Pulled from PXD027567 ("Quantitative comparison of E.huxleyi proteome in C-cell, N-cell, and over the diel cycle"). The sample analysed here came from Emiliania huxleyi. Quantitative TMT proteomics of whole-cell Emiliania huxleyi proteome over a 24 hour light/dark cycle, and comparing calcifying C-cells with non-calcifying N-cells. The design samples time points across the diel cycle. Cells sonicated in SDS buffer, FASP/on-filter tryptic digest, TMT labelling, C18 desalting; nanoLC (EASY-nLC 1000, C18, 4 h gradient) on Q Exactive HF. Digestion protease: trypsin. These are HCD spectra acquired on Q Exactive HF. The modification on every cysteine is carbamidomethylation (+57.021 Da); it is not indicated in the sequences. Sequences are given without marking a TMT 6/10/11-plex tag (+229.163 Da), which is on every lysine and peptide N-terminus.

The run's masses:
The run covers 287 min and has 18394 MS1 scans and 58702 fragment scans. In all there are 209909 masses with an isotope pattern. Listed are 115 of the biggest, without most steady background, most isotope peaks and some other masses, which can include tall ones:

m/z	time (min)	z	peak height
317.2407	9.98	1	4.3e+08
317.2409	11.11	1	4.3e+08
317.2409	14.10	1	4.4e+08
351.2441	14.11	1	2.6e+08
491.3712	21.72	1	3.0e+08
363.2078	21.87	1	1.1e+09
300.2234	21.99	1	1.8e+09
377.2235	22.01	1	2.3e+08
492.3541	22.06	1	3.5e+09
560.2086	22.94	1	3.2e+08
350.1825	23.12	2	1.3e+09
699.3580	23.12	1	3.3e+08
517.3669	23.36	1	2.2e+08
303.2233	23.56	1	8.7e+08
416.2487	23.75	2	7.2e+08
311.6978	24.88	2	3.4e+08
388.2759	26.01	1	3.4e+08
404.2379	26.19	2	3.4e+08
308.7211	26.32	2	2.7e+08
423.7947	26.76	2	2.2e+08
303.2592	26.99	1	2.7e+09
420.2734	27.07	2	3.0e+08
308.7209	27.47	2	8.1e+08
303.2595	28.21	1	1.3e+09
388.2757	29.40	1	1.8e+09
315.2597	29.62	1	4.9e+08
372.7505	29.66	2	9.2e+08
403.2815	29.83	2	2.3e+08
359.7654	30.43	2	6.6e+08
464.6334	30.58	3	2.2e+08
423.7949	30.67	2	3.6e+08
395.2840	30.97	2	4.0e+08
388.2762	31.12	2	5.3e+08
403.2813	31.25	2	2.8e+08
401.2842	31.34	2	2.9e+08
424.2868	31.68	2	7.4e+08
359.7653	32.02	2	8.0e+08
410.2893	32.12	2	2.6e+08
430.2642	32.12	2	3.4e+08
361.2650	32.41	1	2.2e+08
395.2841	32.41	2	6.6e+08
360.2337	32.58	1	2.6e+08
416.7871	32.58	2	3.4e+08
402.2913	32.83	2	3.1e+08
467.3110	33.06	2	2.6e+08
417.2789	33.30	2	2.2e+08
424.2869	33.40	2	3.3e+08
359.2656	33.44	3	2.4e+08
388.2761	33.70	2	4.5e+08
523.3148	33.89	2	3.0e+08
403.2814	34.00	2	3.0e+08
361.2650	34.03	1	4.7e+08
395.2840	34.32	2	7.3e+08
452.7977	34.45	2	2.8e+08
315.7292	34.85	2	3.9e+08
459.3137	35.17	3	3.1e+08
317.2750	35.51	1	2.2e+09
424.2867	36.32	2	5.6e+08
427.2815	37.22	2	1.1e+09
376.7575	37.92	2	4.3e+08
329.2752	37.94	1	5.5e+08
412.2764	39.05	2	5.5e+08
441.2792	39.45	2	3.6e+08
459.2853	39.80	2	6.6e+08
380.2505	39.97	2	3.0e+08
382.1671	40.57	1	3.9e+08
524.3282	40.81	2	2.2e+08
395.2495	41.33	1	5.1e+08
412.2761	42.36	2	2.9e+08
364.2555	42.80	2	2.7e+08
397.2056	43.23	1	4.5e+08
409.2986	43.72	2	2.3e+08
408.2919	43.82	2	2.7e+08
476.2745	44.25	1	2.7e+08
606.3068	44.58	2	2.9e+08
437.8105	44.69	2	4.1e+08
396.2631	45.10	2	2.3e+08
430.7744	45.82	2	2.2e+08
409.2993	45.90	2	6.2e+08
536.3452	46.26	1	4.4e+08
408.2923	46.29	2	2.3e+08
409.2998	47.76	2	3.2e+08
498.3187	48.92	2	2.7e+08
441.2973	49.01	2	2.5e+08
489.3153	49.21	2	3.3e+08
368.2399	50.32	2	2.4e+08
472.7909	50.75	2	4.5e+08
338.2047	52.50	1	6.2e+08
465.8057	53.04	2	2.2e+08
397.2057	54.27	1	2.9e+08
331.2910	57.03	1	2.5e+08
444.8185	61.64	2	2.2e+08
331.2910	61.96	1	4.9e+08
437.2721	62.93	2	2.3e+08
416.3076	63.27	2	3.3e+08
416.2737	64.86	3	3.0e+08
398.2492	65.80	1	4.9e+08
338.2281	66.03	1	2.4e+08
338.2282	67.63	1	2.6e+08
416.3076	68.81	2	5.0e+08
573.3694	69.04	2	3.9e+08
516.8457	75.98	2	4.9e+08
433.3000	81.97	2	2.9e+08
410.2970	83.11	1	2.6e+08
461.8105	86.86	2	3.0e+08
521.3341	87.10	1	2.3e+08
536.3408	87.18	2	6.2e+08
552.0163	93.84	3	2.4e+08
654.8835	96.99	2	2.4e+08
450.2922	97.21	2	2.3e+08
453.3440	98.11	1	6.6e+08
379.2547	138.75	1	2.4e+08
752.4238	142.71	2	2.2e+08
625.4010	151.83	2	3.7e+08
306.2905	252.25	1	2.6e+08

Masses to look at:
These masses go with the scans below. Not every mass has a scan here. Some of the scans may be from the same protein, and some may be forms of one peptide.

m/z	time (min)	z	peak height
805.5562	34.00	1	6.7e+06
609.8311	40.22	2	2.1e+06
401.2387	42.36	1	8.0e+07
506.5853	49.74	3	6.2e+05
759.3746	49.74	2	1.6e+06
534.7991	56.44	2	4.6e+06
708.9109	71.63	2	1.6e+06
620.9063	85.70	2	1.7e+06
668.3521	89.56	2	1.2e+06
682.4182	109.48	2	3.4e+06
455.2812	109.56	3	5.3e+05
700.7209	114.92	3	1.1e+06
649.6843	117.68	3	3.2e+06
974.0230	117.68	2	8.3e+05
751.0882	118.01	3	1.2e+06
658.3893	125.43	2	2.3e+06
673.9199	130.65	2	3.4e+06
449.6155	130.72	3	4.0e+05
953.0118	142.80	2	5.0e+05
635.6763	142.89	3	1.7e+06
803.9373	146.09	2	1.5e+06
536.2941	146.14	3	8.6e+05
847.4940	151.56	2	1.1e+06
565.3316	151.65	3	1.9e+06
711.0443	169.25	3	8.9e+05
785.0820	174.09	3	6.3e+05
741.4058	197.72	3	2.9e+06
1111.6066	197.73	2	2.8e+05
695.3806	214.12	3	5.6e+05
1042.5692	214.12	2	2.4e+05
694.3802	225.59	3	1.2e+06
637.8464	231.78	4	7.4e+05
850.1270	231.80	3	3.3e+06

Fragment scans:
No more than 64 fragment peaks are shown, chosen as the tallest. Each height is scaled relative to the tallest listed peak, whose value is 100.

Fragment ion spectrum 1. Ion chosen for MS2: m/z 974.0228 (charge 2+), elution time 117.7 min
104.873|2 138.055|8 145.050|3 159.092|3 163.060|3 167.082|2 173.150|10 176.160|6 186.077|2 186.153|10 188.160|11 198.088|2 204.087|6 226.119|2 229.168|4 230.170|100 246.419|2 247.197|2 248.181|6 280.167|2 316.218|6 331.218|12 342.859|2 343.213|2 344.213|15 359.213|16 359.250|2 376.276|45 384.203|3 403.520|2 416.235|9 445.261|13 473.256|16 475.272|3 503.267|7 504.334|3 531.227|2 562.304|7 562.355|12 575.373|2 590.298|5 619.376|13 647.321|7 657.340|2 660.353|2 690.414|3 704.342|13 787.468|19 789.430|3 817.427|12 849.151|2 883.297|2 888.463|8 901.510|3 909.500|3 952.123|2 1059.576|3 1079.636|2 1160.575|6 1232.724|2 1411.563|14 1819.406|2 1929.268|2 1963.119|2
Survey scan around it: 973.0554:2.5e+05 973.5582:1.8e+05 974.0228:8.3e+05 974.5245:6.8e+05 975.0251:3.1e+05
Rank 1: EGSSGGLAGTNPAGWK
Confidence in the match: 0.99
Source protein: GH16 domain-containing protein (EHUX00137_LOCUS46383, A0A6V2YZ68)
Fragment annotation: 376.276: y1 | 562.355: y2 | 619.376: y3 | 690.414: y4 | 787.468: y5 | 901.510: y6 | 1059.576: y8 | 359.213: b1 | 416.235: b2 | 503.267: b3 | 590.298: b4 | 647.321: b5 | 704.342: b6 | 817.427: b7 | 888.463: b8 | 1160.575: b11 | 359.250: y1-NH3 | 331.218: a1 | 475.272: a3 | 562.304: a4 | 789.430: a7 | 226.119: internal-PAG | 159.092: W immonium | 230.170: tag ion

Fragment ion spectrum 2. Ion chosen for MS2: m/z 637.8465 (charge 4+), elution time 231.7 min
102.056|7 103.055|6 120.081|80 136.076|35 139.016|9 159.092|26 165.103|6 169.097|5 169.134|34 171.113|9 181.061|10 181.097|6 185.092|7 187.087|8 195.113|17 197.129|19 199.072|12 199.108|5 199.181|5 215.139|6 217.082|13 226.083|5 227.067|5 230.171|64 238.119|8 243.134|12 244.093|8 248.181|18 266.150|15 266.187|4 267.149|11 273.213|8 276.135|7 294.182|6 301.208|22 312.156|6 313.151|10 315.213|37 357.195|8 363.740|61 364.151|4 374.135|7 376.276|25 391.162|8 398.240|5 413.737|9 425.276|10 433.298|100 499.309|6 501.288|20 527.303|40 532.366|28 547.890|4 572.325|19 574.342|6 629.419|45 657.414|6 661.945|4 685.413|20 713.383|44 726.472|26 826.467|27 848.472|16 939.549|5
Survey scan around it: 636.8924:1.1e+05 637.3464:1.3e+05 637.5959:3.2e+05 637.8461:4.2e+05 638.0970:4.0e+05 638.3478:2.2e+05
Rank 1: APEWLLESEFFQDPPVGK with an M+1 precursor
Confidence in the match: 0.99
Source protein: GH16 domain-containing protein (EHUX00137_LOCUS46383, A0A6V2YZ68)
Fragment annotation: 376.276: y1 | 433.298: y2 | 532.366: y3 | 629.419: y4 | 315.213: y4^2 | 726.472: y5 | 363.740: y5^2 | 301.208: b1 | 527.303: b3 | 713.383: b4 | 826.467: b5 | 939.549: b6 | 273.213: a1 | 499.309: a3 | 169.134: internal-PV-CO | 195.113: internal-PP | 197.129: internal-PV | 199.072: internal-ES-H2O | 215.139: internal-LE-CO | 217.082: internal-ES | 243.134: internal-LE | 244.093: internal-QD | 276.135: internal-FQ | 294.182: internal-PPV | 364.151: internal-SEF | 391.162: internal-FQD | 102.056: E immonium | 120.081: F immonium | 159.092: W immonium | 230.171: tag ion

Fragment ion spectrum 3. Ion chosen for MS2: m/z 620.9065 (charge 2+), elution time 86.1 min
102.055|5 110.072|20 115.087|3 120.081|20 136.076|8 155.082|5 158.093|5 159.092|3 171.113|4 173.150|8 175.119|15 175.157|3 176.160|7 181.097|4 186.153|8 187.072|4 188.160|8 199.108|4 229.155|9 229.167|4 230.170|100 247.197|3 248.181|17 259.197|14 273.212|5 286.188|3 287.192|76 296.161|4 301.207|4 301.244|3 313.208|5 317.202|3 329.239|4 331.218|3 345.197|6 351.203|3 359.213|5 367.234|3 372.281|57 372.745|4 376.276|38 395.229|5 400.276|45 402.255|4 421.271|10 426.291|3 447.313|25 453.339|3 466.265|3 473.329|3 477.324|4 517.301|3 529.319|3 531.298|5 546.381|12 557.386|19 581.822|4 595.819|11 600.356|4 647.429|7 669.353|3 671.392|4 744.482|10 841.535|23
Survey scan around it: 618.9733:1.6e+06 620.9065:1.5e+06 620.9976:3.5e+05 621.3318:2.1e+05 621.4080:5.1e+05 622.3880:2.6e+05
Rank 1: GLPPTVAK
Confidence in the match: 0.99
Source protein: GH16 domain-containing protein (EHUX00137_LOCUS46383, A0A6V2YZ68)
Fragment annotation: 376.276: y1 | 447.313: y2 | 546.381: y3 | 647.429: y4 | 744.482: y5 | 372.745: y5^2 | 841.535: y6 | 421.271: y6^2 | 287.192: b1 | 400.276: b2 | 259.197: a1 | 372.281: a2 | 171.113: internal-VA | 181.097: internal-PT-H2O | 199.108: internal-PT | 296.161: internal-PPT | 395.229: internal-PPTV | 466.265: internal-PPTVA | 230.170: tag ion

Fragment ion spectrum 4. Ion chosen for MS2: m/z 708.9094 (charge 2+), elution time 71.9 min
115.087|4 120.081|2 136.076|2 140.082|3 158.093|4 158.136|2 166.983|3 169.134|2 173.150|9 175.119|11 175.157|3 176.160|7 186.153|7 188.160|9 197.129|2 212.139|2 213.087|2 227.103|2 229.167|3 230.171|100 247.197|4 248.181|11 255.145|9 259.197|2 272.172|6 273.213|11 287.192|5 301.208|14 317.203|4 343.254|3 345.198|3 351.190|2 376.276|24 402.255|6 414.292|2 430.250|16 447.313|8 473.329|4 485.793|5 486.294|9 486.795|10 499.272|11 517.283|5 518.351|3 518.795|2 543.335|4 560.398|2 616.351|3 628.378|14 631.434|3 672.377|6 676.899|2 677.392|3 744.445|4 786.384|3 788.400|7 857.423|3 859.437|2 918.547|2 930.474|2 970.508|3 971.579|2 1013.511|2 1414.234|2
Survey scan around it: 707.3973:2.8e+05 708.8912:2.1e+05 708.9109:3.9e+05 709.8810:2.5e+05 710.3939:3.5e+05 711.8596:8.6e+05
Rank 1: GPDSAEALAK
Confidence in the match: 0.99
Source protein: Uncharacterized protein (EMIHUDRAFT_204060, R1D301)
Fragment annotation: 376.276: y1 | 447.313: y2 | 560.398: y3 | 631.434: y4 | 918.547: y7 | 287.192: b1 | 499.272: b3 | 786.384: b6 | 857.423: b7 | 970.508: b8 | 259.197: a1 | 230.171: tag ion

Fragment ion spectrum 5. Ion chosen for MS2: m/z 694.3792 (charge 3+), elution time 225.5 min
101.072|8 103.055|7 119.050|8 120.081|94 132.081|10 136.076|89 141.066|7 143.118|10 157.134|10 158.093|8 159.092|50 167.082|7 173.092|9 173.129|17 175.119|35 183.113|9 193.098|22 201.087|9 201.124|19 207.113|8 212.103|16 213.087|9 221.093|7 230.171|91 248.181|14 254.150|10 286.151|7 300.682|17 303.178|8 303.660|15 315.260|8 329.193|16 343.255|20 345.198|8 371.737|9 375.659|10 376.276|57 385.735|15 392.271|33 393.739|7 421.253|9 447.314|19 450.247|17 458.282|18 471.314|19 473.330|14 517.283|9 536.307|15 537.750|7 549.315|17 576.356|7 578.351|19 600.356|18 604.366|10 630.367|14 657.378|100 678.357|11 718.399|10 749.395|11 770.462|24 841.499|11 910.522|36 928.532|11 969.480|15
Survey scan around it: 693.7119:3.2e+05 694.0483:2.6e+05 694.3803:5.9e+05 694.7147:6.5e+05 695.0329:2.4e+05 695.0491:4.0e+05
Rank 1: IQEGIASLAGYAEVFQR
Confidence in the match: 0.99
Source protein: Propionyl-CoA carboxylase beta chain, mitochondrial (ACC-3, R1DCW3)
Fragment annotation: 175.119: y1 | 303.178: y2 | 450.247: y3 | 549.315: y4 | 678.357: y5 | 749.395: y6 | 969.480: y8 | 343.255: b1 | 471.314: b2 | 600.356: b3 | 657.378: b4 | 770.462: b5 | 841.499: b6 | 928.532: b7 | 158.093: y1-NH3 | 286.151: y2-NH3 | 910.522: b7-H2O | 315.260: a1 | 173.092: internal-AE-CO | 173.129: internal-SL-CO | 183.113: internal-SL-H2O | 193.098: internal-GY-CO | 201.087: internal-AE | 201.124: internal-SL | 221.093: internal-GY | 101.072: Q immonium | 120.081: F immonium | 136.076: Y immonium | 230.171: tag ion

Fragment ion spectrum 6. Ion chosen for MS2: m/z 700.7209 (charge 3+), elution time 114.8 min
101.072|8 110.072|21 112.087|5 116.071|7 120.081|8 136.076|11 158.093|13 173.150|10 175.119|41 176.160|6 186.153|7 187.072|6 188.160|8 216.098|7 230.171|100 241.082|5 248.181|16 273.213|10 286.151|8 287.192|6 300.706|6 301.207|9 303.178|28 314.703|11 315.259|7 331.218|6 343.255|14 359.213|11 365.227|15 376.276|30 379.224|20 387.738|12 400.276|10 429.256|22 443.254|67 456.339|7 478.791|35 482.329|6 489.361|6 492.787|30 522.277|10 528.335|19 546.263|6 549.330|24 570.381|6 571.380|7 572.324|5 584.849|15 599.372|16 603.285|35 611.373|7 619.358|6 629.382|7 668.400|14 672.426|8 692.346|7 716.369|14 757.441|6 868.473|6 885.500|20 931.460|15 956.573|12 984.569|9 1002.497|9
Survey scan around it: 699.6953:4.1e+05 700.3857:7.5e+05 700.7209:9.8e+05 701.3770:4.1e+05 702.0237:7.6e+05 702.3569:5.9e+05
Rank 1: RLEEQVLASQLGGGEQR with an M+1 precursor
Confidence in the match: 0.98
Source protein: Propionyl-CoA carboxylase beta chain, mitochondrial (ACC-3, R1DCW3)
Fragment annotation: 175.119: y1 | 303.178: y2 | 546.263: y5 | 603.285: y6 | 716.369: y7 | 931.460: y9 | 1002.497: y10 | 314.703: b3^2 | 757.441: b4 | 379.224: b4^2 | 885.500: b5 | 443.254: b5^2 | 984.569: b6 | 492.787: b6^2 | 549.330: b7^2 | 584.849: b8^2 | 158.093: y1-NH3 | 286.151: y2-NH3 | 482.329: b2-NH3 | 611.373: b3-NH3 | 868.473: b5-NH3 | 619.358: b9-H2O^2 | 956.573: a6 | 187.072: internal-GE | 216.098: internal-SQ | 101.072: Q immonium | 112.087: R-NH3 immonium | 230.171: tag ion

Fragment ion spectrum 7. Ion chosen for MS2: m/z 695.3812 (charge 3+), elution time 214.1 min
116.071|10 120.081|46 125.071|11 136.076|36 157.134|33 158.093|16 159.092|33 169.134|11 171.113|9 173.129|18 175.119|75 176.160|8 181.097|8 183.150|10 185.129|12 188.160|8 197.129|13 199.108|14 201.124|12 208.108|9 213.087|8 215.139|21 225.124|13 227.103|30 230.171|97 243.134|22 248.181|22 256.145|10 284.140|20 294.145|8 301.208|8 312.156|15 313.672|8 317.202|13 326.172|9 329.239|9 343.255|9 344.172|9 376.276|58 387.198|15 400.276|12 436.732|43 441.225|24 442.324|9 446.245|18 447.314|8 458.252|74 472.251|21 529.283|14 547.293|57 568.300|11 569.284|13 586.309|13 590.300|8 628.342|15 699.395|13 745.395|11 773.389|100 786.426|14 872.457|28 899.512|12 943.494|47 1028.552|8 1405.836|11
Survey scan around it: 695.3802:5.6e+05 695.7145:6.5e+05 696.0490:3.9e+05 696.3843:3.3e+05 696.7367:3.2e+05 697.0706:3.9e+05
Rank 1: SETPEVAIELSLQPWR
Confidence in the match: 0.99
Source protein: Uroporphyrinogen decarboxylase (UROD3, R1BGZ1)
Fragment annotation: 175.119: y1 | 458.252: y3 | 586.309: y4 | 699.395: y5 | 786.426: y6 | 899.512: y7 | 1028.552: y8 | 317.202: b1 | 446.245: b2 | 547.293: b3 | 773.389: b5 | 872.457: b6 | 943.494: b7 | 158.093: y1-NH3 | 344.172: y2-NH3 | 441.225: y3-NH3 | 568.300: y4-H2O | 569.284: y4-NH3 | 529.283: b3-H2O | 745.395: a5 | 157.134: internal-AI-CO | 171.113: internal-VA | 173.129: internal-LS-CO | 181.097: internal-TP-H2O | 185.129: internal-AI | 199.108: internal-TP | 201.124: internal-LS | 215.139: internal-IE-CO | 225.124: internal-IE-H2O | 227.103: internal-PE | 243.134: internal-IE | 256.145: internal-PW-CO | 284.140: internal-PW | 326.172: internal-PEV | 159.092: W immonium | 230.171: tag ion

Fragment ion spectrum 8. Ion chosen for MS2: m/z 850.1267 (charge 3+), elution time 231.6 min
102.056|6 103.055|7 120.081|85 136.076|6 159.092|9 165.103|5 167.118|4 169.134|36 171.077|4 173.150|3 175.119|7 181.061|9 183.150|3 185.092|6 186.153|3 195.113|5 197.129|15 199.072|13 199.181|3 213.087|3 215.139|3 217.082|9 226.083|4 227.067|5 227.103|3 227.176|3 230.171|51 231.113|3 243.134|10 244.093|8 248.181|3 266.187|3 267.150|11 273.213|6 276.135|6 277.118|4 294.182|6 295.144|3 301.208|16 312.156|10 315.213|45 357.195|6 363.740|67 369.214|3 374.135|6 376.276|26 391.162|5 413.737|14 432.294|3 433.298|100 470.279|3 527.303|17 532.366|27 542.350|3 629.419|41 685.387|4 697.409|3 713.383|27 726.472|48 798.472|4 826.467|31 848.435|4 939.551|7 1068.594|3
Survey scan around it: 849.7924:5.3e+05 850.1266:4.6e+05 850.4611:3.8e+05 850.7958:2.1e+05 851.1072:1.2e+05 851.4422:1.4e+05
Rank 1: APEWLLESEFFQDPPVGK with an M+1 precursor
Confidence in the match: 0.99
Source protein: GH16 domain-containing protein (EHUX00137_LOCUS46383, A0A6V2YZ68)
Fragment annotation: 376.276: y1 | 433.298: y2 | 532.366: y3 | 629.419: y4 | 315.213: y4^2 | 726.472: y5 | 363.740: y5^2 | 301.208: b1 | 527.303: b3 | 713.383: b4 | 826.467: b5 | 939.551: b6 | 1068.594: b7 | 273.213: a1 | 685.387: a4 | 798.472: a5 | 167.118: internal-PP-CO | 169.134: internal-PV-CO | 185.092: internal-DP-CO | 195.113: internal-PP | 197.129: internal-PV | 199.072: internal-ES-H2O | 199.181: internal-LL-CO | 213.087: internal-DP | 215.139: internal-LE-CO | 217.082: internal-ES | 227.103: internal-PE | 227.176: internal-LL | 243.134: internal-LE | 244.093: internal-QD | 267.150: internal-FF-CO | 276.135: internal-FQ | 277.118: internal-EF | 294.182: internal-PPV | 295.144: internal-FF | 391.162: internal-FQD | 102.056: E immonium | 120.081: F immonium | 159.092: W immonium | 230.171: tag ion

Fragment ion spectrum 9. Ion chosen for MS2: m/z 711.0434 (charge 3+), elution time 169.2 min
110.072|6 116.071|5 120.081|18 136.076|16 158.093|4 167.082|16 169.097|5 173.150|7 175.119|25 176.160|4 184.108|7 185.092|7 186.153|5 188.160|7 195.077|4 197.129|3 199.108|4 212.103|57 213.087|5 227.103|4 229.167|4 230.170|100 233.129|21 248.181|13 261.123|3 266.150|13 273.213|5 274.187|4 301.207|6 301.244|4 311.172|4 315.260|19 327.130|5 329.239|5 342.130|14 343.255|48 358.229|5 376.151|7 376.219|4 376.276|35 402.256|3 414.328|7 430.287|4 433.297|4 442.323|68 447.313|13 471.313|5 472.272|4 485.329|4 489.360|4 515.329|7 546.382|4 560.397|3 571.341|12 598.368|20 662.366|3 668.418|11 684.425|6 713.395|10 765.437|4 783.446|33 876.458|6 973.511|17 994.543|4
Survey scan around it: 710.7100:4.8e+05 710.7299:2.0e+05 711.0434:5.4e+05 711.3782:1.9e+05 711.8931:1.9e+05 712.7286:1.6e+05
Rank 1: IVPEDPNVPYDM(ox)GALVR with an M+1 precursor
Confidence in the match: 0.99
Source protein: Propionyl-CoA carboxylase beta chain, mitochondrial (ACC-3, R1DCW3)
Fragment annotation: 175.119: y1 | 274.187: y2 | 515.329: y5 | 662.366: y6 | 343.255: b1 | 442.323: b2 | 668.418: b4 | 783.446: b5 | 994.543: b7 | 158.093: y1-NH3 | 598.368: y6-CH4SO | 713.395: y7-CH4SO | 876.458: y8-CH4SO | 973.511: y9-CH4SO | 765.437: b5-H2O | 315.260: a1 | 414.328: a2 | 311.172: internal-PNV | 327.130: internal-DPN | 342.130: internal-PED | 376.151: internal-PYD | 136.076: Y immonium | 230.170: tag ion

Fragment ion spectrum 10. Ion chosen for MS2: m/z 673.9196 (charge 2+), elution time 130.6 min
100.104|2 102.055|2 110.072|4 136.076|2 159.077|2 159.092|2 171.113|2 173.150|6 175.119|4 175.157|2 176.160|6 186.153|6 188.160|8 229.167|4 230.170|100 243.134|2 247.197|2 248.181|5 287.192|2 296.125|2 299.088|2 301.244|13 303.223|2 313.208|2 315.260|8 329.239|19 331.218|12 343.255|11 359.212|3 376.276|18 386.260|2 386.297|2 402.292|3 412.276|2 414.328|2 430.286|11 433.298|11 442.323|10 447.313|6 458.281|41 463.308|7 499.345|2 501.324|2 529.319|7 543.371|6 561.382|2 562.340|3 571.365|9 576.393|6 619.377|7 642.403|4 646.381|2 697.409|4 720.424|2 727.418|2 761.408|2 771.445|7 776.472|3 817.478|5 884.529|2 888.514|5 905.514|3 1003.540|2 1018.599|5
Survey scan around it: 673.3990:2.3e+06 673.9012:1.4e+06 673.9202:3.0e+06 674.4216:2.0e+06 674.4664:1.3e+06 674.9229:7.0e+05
Rank 1: VLEAELSK
Confidence in the match: 0.99
Source protein: GrpE protein homolog (EMIHUDRAFT_444320, R1EGG2)
Fragment annotation: 376.276: y1 | 463.308: y2 | 576.393: y3 | 776.472: y5 | 905.514: y6 | 1018.599: y7 | 329.239: b1 | 442.323: b2 | 571.365: b3 | 642.403: b4 | 771.445: b5 | 884.529: b6 | 301.244: a1 | 414.328: a2 | 543.371: a3 | 102.055: E immonium | 230.170: tag ion
Likely interfering peptide: LDAPTWGK [z=2] - 433.298: y2 | 458.281: b2 | 529.319: b3 | 619.377: y3 | 720.424: y4 | 727.418: b5 | 817.478: y5 | 888.514: y6 | 1003.540: y7

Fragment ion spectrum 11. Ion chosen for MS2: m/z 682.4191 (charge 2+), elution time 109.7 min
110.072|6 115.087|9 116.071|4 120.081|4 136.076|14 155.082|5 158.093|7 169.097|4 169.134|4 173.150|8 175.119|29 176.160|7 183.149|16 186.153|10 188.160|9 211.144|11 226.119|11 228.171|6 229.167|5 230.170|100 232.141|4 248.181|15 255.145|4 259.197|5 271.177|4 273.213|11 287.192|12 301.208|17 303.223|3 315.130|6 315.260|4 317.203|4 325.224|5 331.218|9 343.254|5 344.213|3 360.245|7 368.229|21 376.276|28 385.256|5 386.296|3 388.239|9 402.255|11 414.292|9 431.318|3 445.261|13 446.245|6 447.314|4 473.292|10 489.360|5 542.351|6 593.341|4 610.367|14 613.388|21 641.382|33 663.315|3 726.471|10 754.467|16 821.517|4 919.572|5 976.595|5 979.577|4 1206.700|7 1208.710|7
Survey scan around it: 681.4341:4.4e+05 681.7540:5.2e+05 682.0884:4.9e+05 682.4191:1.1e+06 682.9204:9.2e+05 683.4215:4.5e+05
Rank 1: GTGPVIPQPLR
Confidence in the match: 0.99
Source protein: Uroporphyrinogen decarboxylase (UROD3, R1BGZ1)
Fragment annotation: 175.119: y1 | 385.256: y3 | 610.367: y5 | 919.572: y8 | 976.595: y9 | 287.192: b1 | 388.239: b2 | 445.261: b3 | 641.382: b5 | 754.467: b6 | 979.577: b8 | 158.093: y1-NH3 | 271.177: y2-NH3 | 368.229: y3-NH3 | 593.341: y5-NH3 | 259.197: a1 | 360.245: a2 | 613.388: a5 | 726.471: a6 | 230.170: tag ion

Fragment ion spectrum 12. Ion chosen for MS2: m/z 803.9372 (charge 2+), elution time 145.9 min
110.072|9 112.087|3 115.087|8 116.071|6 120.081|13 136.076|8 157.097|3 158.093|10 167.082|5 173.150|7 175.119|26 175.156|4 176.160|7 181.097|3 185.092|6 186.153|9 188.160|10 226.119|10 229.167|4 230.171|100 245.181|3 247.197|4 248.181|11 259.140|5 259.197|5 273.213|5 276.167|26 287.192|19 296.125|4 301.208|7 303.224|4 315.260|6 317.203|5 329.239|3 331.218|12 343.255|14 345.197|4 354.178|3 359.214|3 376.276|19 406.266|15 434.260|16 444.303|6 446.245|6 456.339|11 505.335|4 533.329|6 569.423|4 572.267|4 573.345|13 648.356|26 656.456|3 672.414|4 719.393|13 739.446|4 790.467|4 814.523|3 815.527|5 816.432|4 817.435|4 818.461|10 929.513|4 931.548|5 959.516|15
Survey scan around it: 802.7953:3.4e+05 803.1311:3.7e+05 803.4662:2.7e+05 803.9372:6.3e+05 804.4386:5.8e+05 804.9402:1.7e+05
Rank 1: GFVDAVISPSETR
Confidence in the match: 0.99
Source protein: Propionyl-CoA carboxylase beta chain, mitochondrial (ACC-3, R1DCW3)
Fragment annotation: 175.119: y1 | 276.167: y2 | 959.516: y9 | 287.192: b1 | 434.260: b2 | 533.329: b3 | 648.356: b4 | 719.393: b5 | 818.461: b6 | 931.548: b7 | 158.093: y1-NH3 | 259.140: y2-NH3 | 572.267: y5-NH3 | 259.197: a1 | 406.266: a2 | 505.335: a3 | 790.467: a6 | 112.087: R-NH3 immonium | 120.081: F immonium | 230.171: tag ion

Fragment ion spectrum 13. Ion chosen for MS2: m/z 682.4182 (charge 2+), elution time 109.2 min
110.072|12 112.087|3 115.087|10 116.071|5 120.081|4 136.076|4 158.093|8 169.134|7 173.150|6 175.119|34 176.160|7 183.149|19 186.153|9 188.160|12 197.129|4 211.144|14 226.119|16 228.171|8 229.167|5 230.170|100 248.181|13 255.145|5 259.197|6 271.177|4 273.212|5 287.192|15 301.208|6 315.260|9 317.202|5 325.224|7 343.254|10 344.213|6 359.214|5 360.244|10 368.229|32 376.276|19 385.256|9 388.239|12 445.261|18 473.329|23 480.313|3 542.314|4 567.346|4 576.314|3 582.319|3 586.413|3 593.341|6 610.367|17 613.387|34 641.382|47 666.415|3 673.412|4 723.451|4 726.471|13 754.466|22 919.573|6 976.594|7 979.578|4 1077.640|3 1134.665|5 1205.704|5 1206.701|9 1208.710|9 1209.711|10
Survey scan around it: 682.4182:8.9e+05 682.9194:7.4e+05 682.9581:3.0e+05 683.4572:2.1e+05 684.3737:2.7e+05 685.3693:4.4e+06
The same precursor as scan 11. Recurring here: that scan's b5, b6, b8, y1, y3, y5, y8 and y9.
Rank 1: GTGPVIPQPLR
Confidence in the match: 0.99
Source protein: Uroporphyrinogen decarboxylase (UROD3, R1BGZ1)
Fragment annotation: 175.119: y1 | 385.256: y3 | 610.367: y5 | 723.451: y6 | 919.573: y8 | 976.594: y9 | 1077.640: y10 | 287.192: b1 | 388.239: b2 | 445.261: b3 | 542.314: b4 | 641.382: b5 | 754.466: b6 | 979.578: b8 | 158.093: y1-NH3 | 271.177: y2-NH3 | 368.229: y3-NH3 | 593.341: y5-NH3 | 259.197: a1 | 360.244: a2 | 613.387: a5 | 726.471: a6 | 673.412: prec-H2O^2 | 112.087: R-NH3 immonium | 230.170: tag ion

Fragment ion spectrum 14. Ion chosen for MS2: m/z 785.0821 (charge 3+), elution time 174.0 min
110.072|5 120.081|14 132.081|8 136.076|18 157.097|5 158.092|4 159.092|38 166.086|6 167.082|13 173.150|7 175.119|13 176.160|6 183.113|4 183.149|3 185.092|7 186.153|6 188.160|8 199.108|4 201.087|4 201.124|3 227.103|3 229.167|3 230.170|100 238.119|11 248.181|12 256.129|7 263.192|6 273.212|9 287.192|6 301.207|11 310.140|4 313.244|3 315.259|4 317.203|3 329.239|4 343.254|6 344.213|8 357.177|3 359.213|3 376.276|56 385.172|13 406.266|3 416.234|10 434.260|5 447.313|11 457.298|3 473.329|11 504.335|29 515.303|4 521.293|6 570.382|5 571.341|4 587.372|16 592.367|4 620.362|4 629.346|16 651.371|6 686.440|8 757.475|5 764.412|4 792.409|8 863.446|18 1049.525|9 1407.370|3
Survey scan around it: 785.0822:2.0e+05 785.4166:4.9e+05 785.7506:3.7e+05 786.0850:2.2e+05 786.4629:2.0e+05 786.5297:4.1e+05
Rank 1: ADVNYAWPSAEVAVM(ox)GAK
Confidence in the match: 0.99
Source protein: Propionyl-CoA carboxylase beta chain, mitochondrial (ACC-3, R1DCW3)
Fragment annotation: 376.276: y1 | 447.313: y2 | 504.335: y3 | 651.371: y4 | 301.207: b1 | 416.234: b2 | 515.303: b3 | 629.346: b4 | 792.409: b5 | 863.446: b6 | 1049.525: b7 | 587.372: y4-CH4SO | 686.440: y5-CH4SO | 757.475: y6-CH4SO | 273.212: a1 | 764.412: a5 | 238.119: internal-PSA-H2O | 256.129: internal-PSA | 385.172: internal-PSAE | 136.076: Y immonium | 159.092: W immonium | 230.170: tag ion

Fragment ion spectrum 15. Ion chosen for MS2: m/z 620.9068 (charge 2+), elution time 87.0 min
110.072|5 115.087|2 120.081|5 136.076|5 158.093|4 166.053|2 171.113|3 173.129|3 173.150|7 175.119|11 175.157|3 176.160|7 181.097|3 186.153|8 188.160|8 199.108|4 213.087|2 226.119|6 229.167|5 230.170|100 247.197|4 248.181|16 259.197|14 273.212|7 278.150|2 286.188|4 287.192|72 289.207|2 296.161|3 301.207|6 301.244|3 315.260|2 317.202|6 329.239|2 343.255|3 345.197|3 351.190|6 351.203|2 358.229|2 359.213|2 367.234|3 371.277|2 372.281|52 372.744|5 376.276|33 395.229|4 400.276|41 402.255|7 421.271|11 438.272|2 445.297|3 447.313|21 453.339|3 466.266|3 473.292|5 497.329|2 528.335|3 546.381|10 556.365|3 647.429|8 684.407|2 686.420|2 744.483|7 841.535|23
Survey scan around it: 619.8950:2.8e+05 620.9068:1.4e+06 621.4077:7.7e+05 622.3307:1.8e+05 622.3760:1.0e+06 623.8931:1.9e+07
The same precursor as scan 3. Recurring here: scan 3's y1, y2, y3, y4, y5, y5^2, y6 and y6^2.
Rank 1: GLPPTVAK
Confidence in the match: 0.99
Source protein: GH16 domain-containing protein (EHUX00137_LOCUS46383, A0A6V2YZ68)
Fragment annotation: 376.276: y1 | 447.313: y2 | 546.381: y3 | 647.429: y4 | 744.483: y5 | 372.744: y5^2 | 841.535: y6 | 421.271: y6^2 | 287.192: b1 | 400.276: b2 | 497.329: b3 | 259.197: a1 | 372.281: a2 | 171.113: internal-VA | 181.097: internal-PT-H2O | 199.108: internal-PT | 278.150: internal-PPT-H2O | 296.161: internal-PPT | 395.229: internal-PPTV | 466.266: internal-PPTVA | 230.170: tag ion

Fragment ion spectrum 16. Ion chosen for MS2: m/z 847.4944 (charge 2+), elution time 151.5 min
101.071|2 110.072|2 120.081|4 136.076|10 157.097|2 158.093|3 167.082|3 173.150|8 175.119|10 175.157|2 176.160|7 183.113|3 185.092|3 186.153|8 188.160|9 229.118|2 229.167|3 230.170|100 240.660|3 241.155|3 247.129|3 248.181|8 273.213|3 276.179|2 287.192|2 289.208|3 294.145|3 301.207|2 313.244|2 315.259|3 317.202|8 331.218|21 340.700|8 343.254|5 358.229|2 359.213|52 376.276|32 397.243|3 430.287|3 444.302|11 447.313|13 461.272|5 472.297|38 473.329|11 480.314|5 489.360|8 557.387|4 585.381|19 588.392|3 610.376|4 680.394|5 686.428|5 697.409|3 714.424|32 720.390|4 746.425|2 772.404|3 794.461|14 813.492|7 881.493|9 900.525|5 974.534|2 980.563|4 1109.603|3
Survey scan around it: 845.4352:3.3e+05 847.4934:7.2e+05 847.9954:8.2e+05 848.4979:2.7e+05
Rank 1: ELLEVSPSYAK
Confidence in the match: 0.99
Source protein: Propionyl-CoA carboxylase beta chain, mitochondrial (ACC-3, R1DCW3)
Fragment annotation: 376.276: y1 | 447.313: y2 | 610.376: y3 | 697.409: y4 | 794.461: y5 | 881.493: y6 | 980.563: y7 | 1109.603: y8 | 359.213: b1 | 472.297: b2 | 585.381: b3 | 714.424: b4 | 813.492: b5 | 900.525: b6 | 430.287: y2-NH3 | 331.218: a1 | 444.302: a2 | 557.387: a3 | 686.428: a4 | 157.097: internal-SP-CO | 167.082: internal-SP-H2O | 185.092: internal-SP | 229.118: internal-EV | 136.076: Y immonium | 230.170: tag ion

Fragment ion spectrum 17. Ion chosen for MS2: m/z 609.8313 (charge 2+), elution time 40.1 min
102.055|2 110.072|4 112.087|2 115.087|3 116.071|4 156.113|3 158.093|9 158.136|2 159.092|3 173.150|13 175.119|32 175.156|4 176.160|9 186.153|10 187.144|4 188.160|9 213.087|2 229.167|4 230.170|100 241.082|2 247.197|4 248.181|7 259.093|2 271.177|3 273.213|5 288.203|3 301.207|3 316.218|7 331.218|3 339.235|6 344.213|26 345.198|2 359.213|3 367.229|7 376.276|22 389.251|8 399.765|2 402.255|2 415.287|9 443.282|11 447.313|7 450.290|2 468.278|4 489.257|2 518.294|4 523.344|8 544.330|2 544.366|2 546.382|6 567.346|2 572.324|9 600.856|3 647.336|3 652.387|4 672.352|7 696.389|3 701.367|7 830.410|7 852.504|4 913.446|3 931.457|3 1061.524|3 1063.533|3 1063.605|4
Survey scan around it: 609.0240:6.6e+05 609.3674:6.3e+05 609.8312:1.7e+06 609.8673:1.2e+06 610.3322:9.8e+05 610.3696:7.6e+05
Rank 1: NVEEETLR
Confidence in the match: 0.99
Source protein: Propionyl-CoA carboxylase beta chain, mitochondrial (ACC-3, R1DCW3)
Fragment annotation: 175.119: y1 | 288.203: y2 | 389.251: y3 | 518.294: y4 | 647.336: y5 | 344.213: b1 | 443.282: b2 | 572.324: b3 | 701.367: b4 | 830.410: b5 | 931.457: b6 | 158.093: y1-NH3 | 271.177: y2-NH3 | 913.446: b6-H2O | 316.218: a1 | 415.287: a2 | 544.330: a3 | 102.055: E immonium | 112.087: R-NH3 immonium | 230.170: tag ion

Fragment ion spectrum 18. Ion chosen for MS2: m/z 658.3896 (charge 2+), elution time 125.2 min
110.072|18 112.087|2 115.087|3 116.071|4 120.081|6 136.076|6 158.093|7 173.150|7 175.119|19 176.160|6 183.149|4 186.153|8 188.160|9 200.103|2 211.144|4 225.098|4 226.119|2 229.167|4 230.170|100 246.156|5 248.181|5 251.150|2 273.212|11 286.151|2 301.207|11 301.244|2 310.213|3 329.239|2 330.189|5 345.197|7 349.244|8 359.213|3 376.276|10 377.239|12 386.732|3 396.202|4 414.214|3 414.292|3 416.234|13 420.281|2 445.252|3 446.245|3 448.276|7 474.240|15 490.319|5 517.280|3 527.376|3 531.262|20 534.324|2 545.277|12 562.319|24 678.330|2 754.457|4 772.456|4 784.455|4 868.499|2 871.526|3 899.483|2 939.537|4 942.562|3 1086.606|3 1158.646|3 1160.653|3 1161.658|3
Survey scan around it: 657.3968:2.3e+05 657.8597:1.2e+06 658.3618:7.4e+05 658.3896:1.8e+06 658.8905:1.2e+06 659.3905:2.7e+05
Rank 1: FANPLVAAQR
Confidence in the match: 0.95
Source protein: Propionyl-CoA carboxylase beta chain, mitochondrial (ACC-3, R1DCW3)
Fragment annotation: 175.119: y1 | 445.252: y4 | 754.457: y7 | 868.499: y8 | 939.537: y9 | 377.239: b1 | 448.276: b2 | 562.319: b3 | 772.456: b5 | 871.526: b6 | 942.562: b7 | 158.093: y1-NH3 | 286.151: y2-NH3 | 349.244: a1 | 420.281: a2 | 534.324: a3 | 310.213: internal-PLV | 112.087: R-NH3 immonium | 120.081: F immonium | 230.170: tag ion

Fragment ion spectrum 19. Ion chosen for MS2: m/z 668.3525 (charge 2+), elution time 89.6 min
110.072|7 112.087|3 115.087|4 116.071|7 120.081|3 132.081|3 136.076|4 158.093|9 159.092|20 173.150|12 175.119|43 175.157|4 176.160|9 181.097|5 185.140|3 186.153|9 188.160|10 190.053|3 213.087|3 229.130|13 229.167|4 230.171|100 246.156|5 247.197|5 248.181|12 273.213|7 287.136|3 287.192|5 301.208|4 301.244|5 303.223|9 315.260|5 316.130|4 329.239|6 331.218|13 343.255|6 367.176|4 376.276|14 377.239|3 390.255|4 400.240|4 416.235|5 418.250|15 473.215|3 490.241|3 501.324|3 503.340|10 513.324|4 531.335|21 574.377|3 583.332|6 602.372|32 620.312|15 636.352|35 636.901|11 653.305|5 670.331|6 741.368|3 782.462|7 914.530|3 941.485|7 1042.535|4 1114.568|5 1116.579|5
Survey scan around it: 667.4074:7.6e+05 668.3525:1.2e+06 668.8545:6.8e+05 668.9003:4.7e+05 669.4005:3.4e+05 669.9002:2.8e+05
Rank 1: TSLAPM(ox)WER
Confidence in the match: 0.75
Source protein: GH16 domain-containing protein (EHUX00137_LOCUS46383, A0A6V2YZ68), if the peptide is right
Fragment annotation: 175.119: y1 | 490.241: y3 | 331.218: b1 | 418.250: b2 | 531.335: b3 | 602.372: b4 | 158.093: y1-NH3 | 287.136: y2-NH3 | 473.215: y3-NH3 | 670.331: y5-CH4SO | 741.368: y6-CH4SO | 941.485: y8-CH4SO | 400.240: b2-H2O | 513.324: b3-H2O | 782.462: b6-CH4SO | 303.223: a1 | 390.255: a2 | 503.340: a3 | 574.377: a4 | 636.352: prec-CH4SO^2 | 112.087: R-NH3 immonium | 159.092: W immonium | 230.171: tag ion

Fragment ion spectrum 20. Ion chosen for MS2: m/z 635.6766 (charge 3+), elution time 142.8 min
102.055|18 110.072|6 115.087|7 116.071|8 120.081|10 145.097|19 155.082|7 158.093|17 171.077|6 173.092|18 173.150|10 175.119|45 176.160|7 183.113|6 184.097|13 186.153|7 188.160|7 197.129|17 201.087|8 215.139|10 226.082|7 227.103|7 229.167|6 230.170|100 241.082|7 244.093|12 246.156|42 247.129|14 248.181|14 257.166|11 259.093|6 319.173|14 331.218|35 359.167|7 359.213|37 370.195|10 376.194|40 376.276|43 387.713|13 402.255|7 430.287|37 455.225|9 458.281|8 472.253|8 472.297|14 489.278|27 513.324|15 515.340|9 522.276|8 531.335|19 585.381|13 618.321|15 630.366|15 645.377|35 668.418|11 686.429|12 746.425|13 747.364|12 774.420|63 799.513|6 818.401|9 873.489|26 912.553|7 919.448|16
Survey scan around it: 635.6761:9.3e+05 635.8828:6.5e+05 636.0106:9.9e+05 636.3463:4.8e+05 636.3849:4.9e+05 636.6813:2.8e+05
Rank 1: TVTNEVITAEELGGSR
Confidence in the match: 0.99
Source protein: Propionyl-CoA carboxylase beta chain, mitochondrial (ACC-3, R1DCW3)
Fragment annotation: 175.119: y1 | 319.173: y3 | 376.194: y4 | 489.278: y5 | 618.321: y6 | 747.364: y7 | 818.401: y8 | 919.448: y9 | 331.218: b1 | 430.287: b2 | 531.335: b3 | 645.377: b4 | 774.420: b5 | 873.489: b6 | 158.093: y1-NH3 | 359.167: y4-NH3 | 472.253: y5-NH3 | 513.324: b3-H2O | 746.425: a5 | 145.097: internal-TA-CO | 155.082: internal-TA-H2O | 173.092: internal-TA | 197.129: internal-IT-H2O | 201.087: internal-AE | 215.139: internal-IT | 226.082: internal-NE-H2O | 241.082: internal-EE-H2O | 244.093: internal-NE | 259.093: internal-EE | 102.055: E immonium | 230.170: tag ion

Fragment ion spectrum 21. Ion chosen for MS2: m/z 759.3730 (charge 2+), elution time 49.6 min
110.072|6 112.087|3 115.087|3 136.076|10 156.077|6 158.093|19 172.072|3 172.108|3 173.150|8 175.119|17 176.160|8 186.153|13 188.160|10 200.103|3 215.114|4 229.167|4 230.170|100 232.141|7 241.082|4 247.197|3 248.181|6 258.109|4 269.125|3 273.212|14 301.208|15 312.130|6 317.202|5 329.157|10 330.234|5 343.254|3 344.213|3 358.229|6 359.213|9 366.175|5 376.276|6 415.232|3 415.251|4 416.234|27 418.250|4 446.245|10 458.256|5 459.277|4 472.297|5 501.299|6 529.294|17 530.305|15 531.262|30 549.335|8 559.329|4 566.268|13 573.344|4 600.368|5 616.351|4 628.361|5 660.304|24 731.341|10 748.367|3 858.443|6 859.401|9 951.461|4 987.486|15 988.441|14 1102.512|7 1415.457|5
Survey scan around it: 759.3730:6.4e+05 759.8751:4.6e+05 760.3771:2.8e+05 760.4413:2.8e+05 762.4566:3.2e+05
Rank 1: ADDEAQELANGR
Confidence in the match: 0.99
Source protein: GrpE protein homolog (EMIHUDRAFT_444320, R1EGG2)
Fragment annotation: 175.119: y1 | 232.141: y2 | 530.305: y5 | 858.443: y8 | 987.486: y9 | 1102.512: y10 | 301.208: b1 | 416.234: b2 | 531.262: b3 | 660.304: b4 | 731.341: b5 | 859.401: b6 | 988.441: b7 | 158.093: y1-NH3 | 215.114: y2-NH3 | 329.157: y3-NH3 | 273.212: a1 | 172.072: internal-NG | 172.108: internal-AQ-CO | 200.103: internal-AQ | 258.109: internal-QE | 112.087: R-NH3 immonium | 230.170: tag ion

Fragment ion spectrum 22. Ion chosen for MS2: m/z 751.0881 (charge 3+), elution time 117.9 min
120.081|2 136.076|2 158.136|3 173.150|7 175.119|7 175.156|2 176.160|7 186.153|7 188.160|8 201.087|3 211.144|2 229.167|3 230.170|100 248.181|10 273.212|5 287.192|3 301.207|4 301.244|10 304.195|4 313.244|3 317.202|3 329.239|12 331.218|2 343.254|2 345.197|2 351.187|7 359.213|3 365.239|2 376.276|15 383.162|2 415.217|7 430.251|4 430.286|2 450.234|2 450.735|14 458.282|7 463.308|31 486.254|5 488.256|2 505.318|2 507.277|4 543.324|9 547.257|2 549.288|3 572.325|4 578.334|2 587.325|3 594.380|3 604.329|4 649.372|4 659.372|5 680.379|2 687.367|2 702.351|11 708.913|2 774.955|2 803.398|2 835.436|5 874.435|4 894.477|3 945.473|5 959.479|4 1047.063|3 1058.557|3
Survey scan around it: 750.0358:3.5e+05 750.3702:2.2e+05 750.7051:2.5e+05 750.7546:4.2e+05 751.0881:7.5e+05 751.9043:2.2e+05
Rank 1: VEEDTAALKGEADSK with an M+1 precursor
Confidence in the match: 0.99
Source protein: GrpE protein homolog (EMIHUDRAFT_444320, R1EGG2)
Fragment annotation: 376.276: y1 | 463.308: y2 | 578.334: y3 | 649.372: y4 | 835.436: y6 | 774.955: y11^2 | 329.239: b1 | 458.282: b2 | 587.325: b3 | 702.351: b4 | 803.398: b5 | 874.435: b6 | 945.473: b7 | 1058.557: b8 | 894.477: b13^2 | 301.244: a1 | 430.286: a2 | 230.170: tag ion

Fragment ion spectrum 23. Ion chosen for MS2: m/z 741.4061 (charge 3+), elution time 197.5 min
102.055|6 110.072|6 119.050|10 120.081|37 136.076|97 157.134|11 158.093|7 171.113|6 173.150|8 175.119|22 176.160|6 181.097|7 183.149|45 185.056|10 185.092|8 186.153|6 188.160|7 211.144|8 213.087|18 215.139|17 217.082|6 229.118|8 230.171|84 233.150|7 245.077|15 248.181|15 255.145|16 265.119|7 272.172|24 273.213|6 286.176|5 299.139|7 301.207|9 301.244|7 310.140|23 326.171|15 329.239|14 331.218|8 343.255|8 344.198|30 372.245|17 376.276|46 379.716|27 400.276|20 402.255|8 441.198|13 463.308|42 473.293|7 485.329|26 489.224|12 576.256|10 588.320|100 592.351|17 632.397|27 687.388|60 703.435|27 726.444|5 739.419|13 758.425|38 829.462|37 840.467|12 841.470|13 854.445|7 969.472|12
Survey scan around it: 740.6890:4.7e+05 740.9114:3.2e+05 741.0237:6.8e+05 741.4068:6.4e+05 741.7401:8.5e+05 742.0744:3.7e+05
Rank 1: TAADVAALTPIDDFESK
Confidence in the match: 0.99
Source protein: Uroporphyrinogen decarboxylase (UROD3, R1BGZ1)
Fragment annotation: 376.276: y1 | 463.308: y2 | 592.351: y3 | 739.419: y4 | 854.445: y5 | 969.472: y6 | 331.218: b1 | 402.255: b2 | 473.293: b3 | 588.320: b4 | 687.388: b5 | 758.425: b6 | 829.462: b7 | 286.176: internal-ALT | 326.171: internal-PID | 441.198: internal-PIDD | 102.055: E immonium | 120.081: F immonium | 230.171: tag ion
Likely interfering peptide: AALFAIDEYYEESGCPR [z=3] - 175.119: y1 | 272.172: y2 | 372.245: b2 | 485.329: b3 | 489.224: y4 | 576.256: y5 | 632.397: b4 | 703.435: b5

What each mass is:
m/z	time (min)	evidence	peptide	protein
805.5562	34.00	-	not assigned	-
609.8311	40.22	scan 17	NVEEETLR	ACC-3
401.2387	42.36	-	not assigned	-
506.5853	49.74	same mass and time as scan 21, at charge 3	ADDEAQELANGR	GrpE protein homolog (R1EGG2)
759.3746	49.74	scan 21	ADDEAQELANGR	GrpE protein homolog (R1EGG2)
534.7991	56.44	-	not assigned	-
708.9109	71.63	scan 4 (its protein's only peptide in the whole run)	GPDSAEALAK	Uncharacterized protein (R1D301) (rests on one peptide)
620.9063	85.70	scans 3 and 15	GLPPTVAK	GH16 domain-containing protein (A0A6V2YZ68)
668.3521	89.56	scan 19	TSLAPM(ox)WER (uncertain)	GH16 domain-containing protein (A0A6V2YZ68), if the peptide is right
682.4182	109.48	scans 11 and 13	GTGPVIPQPLR	UROD3
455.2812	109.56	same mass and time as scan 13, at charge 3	GTGPVIPQPLR	UROD3
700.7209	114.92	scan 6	RLEEQVLASQLGGGEQR with an M+1 precursor	ACC-3
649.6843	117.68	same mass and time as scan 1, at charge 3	EGSSGGLAGTNPAGWK	GH16 domain-containing protein (A0A6V2YZ68)
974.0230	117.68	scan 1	EGSSGGLAGTNPAGWK	GH16 domain-containing protein (A0A6V2YZ68)
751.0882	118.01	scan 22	VEEDTAALKGEADSK with an M+1 precursor	GrpE protein homolog (R1EGG2)
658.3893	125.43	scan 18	FANPLVAAQR	ACC-3
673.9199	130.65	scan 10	VLEAELSK	GrpE protein homolog (R1EGG2)
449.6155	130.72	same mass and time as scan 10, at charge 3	VLEAELSK	GrpE protein homolog (R1EGG2)
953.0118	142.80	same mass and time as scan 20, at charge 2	TVTNEVITAEELGGSR	ACC-3
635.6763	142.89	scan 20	TVTNEVITAEELGGSR	ACC-3
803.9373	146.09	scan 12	GFVDAVISPSETR	ACC-3
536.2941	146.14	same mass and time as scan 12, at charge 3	GFVDAVISPSETR	ACC-3
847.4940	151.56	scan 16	ELLEVSPSYAK	ACC-3
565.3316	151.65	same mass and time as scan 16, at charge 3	ELLEVSPSYAK	ACC-3
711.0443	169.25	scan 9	IVPEDPNVPYDM(ox)GALVR with an M+1 precursor	ACC-3
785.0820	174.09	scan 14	ADVNYAWPSAEVAVM(ox)GAK	ACC-3
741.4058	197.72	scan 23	TAADVAALTPIDDFESK	UROD3
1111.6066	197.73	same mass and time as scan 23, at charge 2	TAADVAALTPIDDFESK	UROD3
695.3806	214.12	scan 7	SETPEVAIELSLQPWR	UROD3
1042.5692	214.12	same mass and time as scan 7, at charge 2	SETPEVAIELSLQPWR	UROD3
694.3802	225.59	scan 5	IQEGIASLAGYAEVFQR	ACC-3
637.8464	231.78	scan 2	APEWLLESEFFQDPPVGK with an M+1 precursor	GH16 domain-containing protein (A0A6V2YZ68)
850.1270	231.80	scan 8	APEWLLESEFFQDPPVGK with an M+1 precursor	GH16 domain-containing protein (A0A6V2YZ68)

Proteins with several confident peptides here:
- Scans 1, 2, 3, 8 and 15: 3 peptides of GH16 domain-containing protein (EHUX00137_LOCUS46383, A0A6V2YZ68). These scans cover residues 662-695 and 700-707 of its 709 residues. Scan 19 may belong here too.
- Scans 5, 6, 9, 12, 14, 16, 17, 18 and 20: 9 peptides of Propionyl-CoA carboxylase beta chain, mitochondrial (ACC-3, R1DCW3). These scans cover residues 36-52, 162-178, 229-244, 301-317, 324-334, 445-462, 473-480 and 485-507 of its 534 residues.
- Scans 7, 11, 13 and 23: 3 peptides of Uroporphyrinogen decarboxylase (UROD3, R1BGZ1). These scans cover residues 110-125 and 154-181 of its 409 residues.
- Scans 10, 21 and 22: 3 peptides of GrpE protein homolog (EMIHUDRAFT_444320, R1EGG2). These scans cover residues 115-137 and 194-205 of its 278 residues.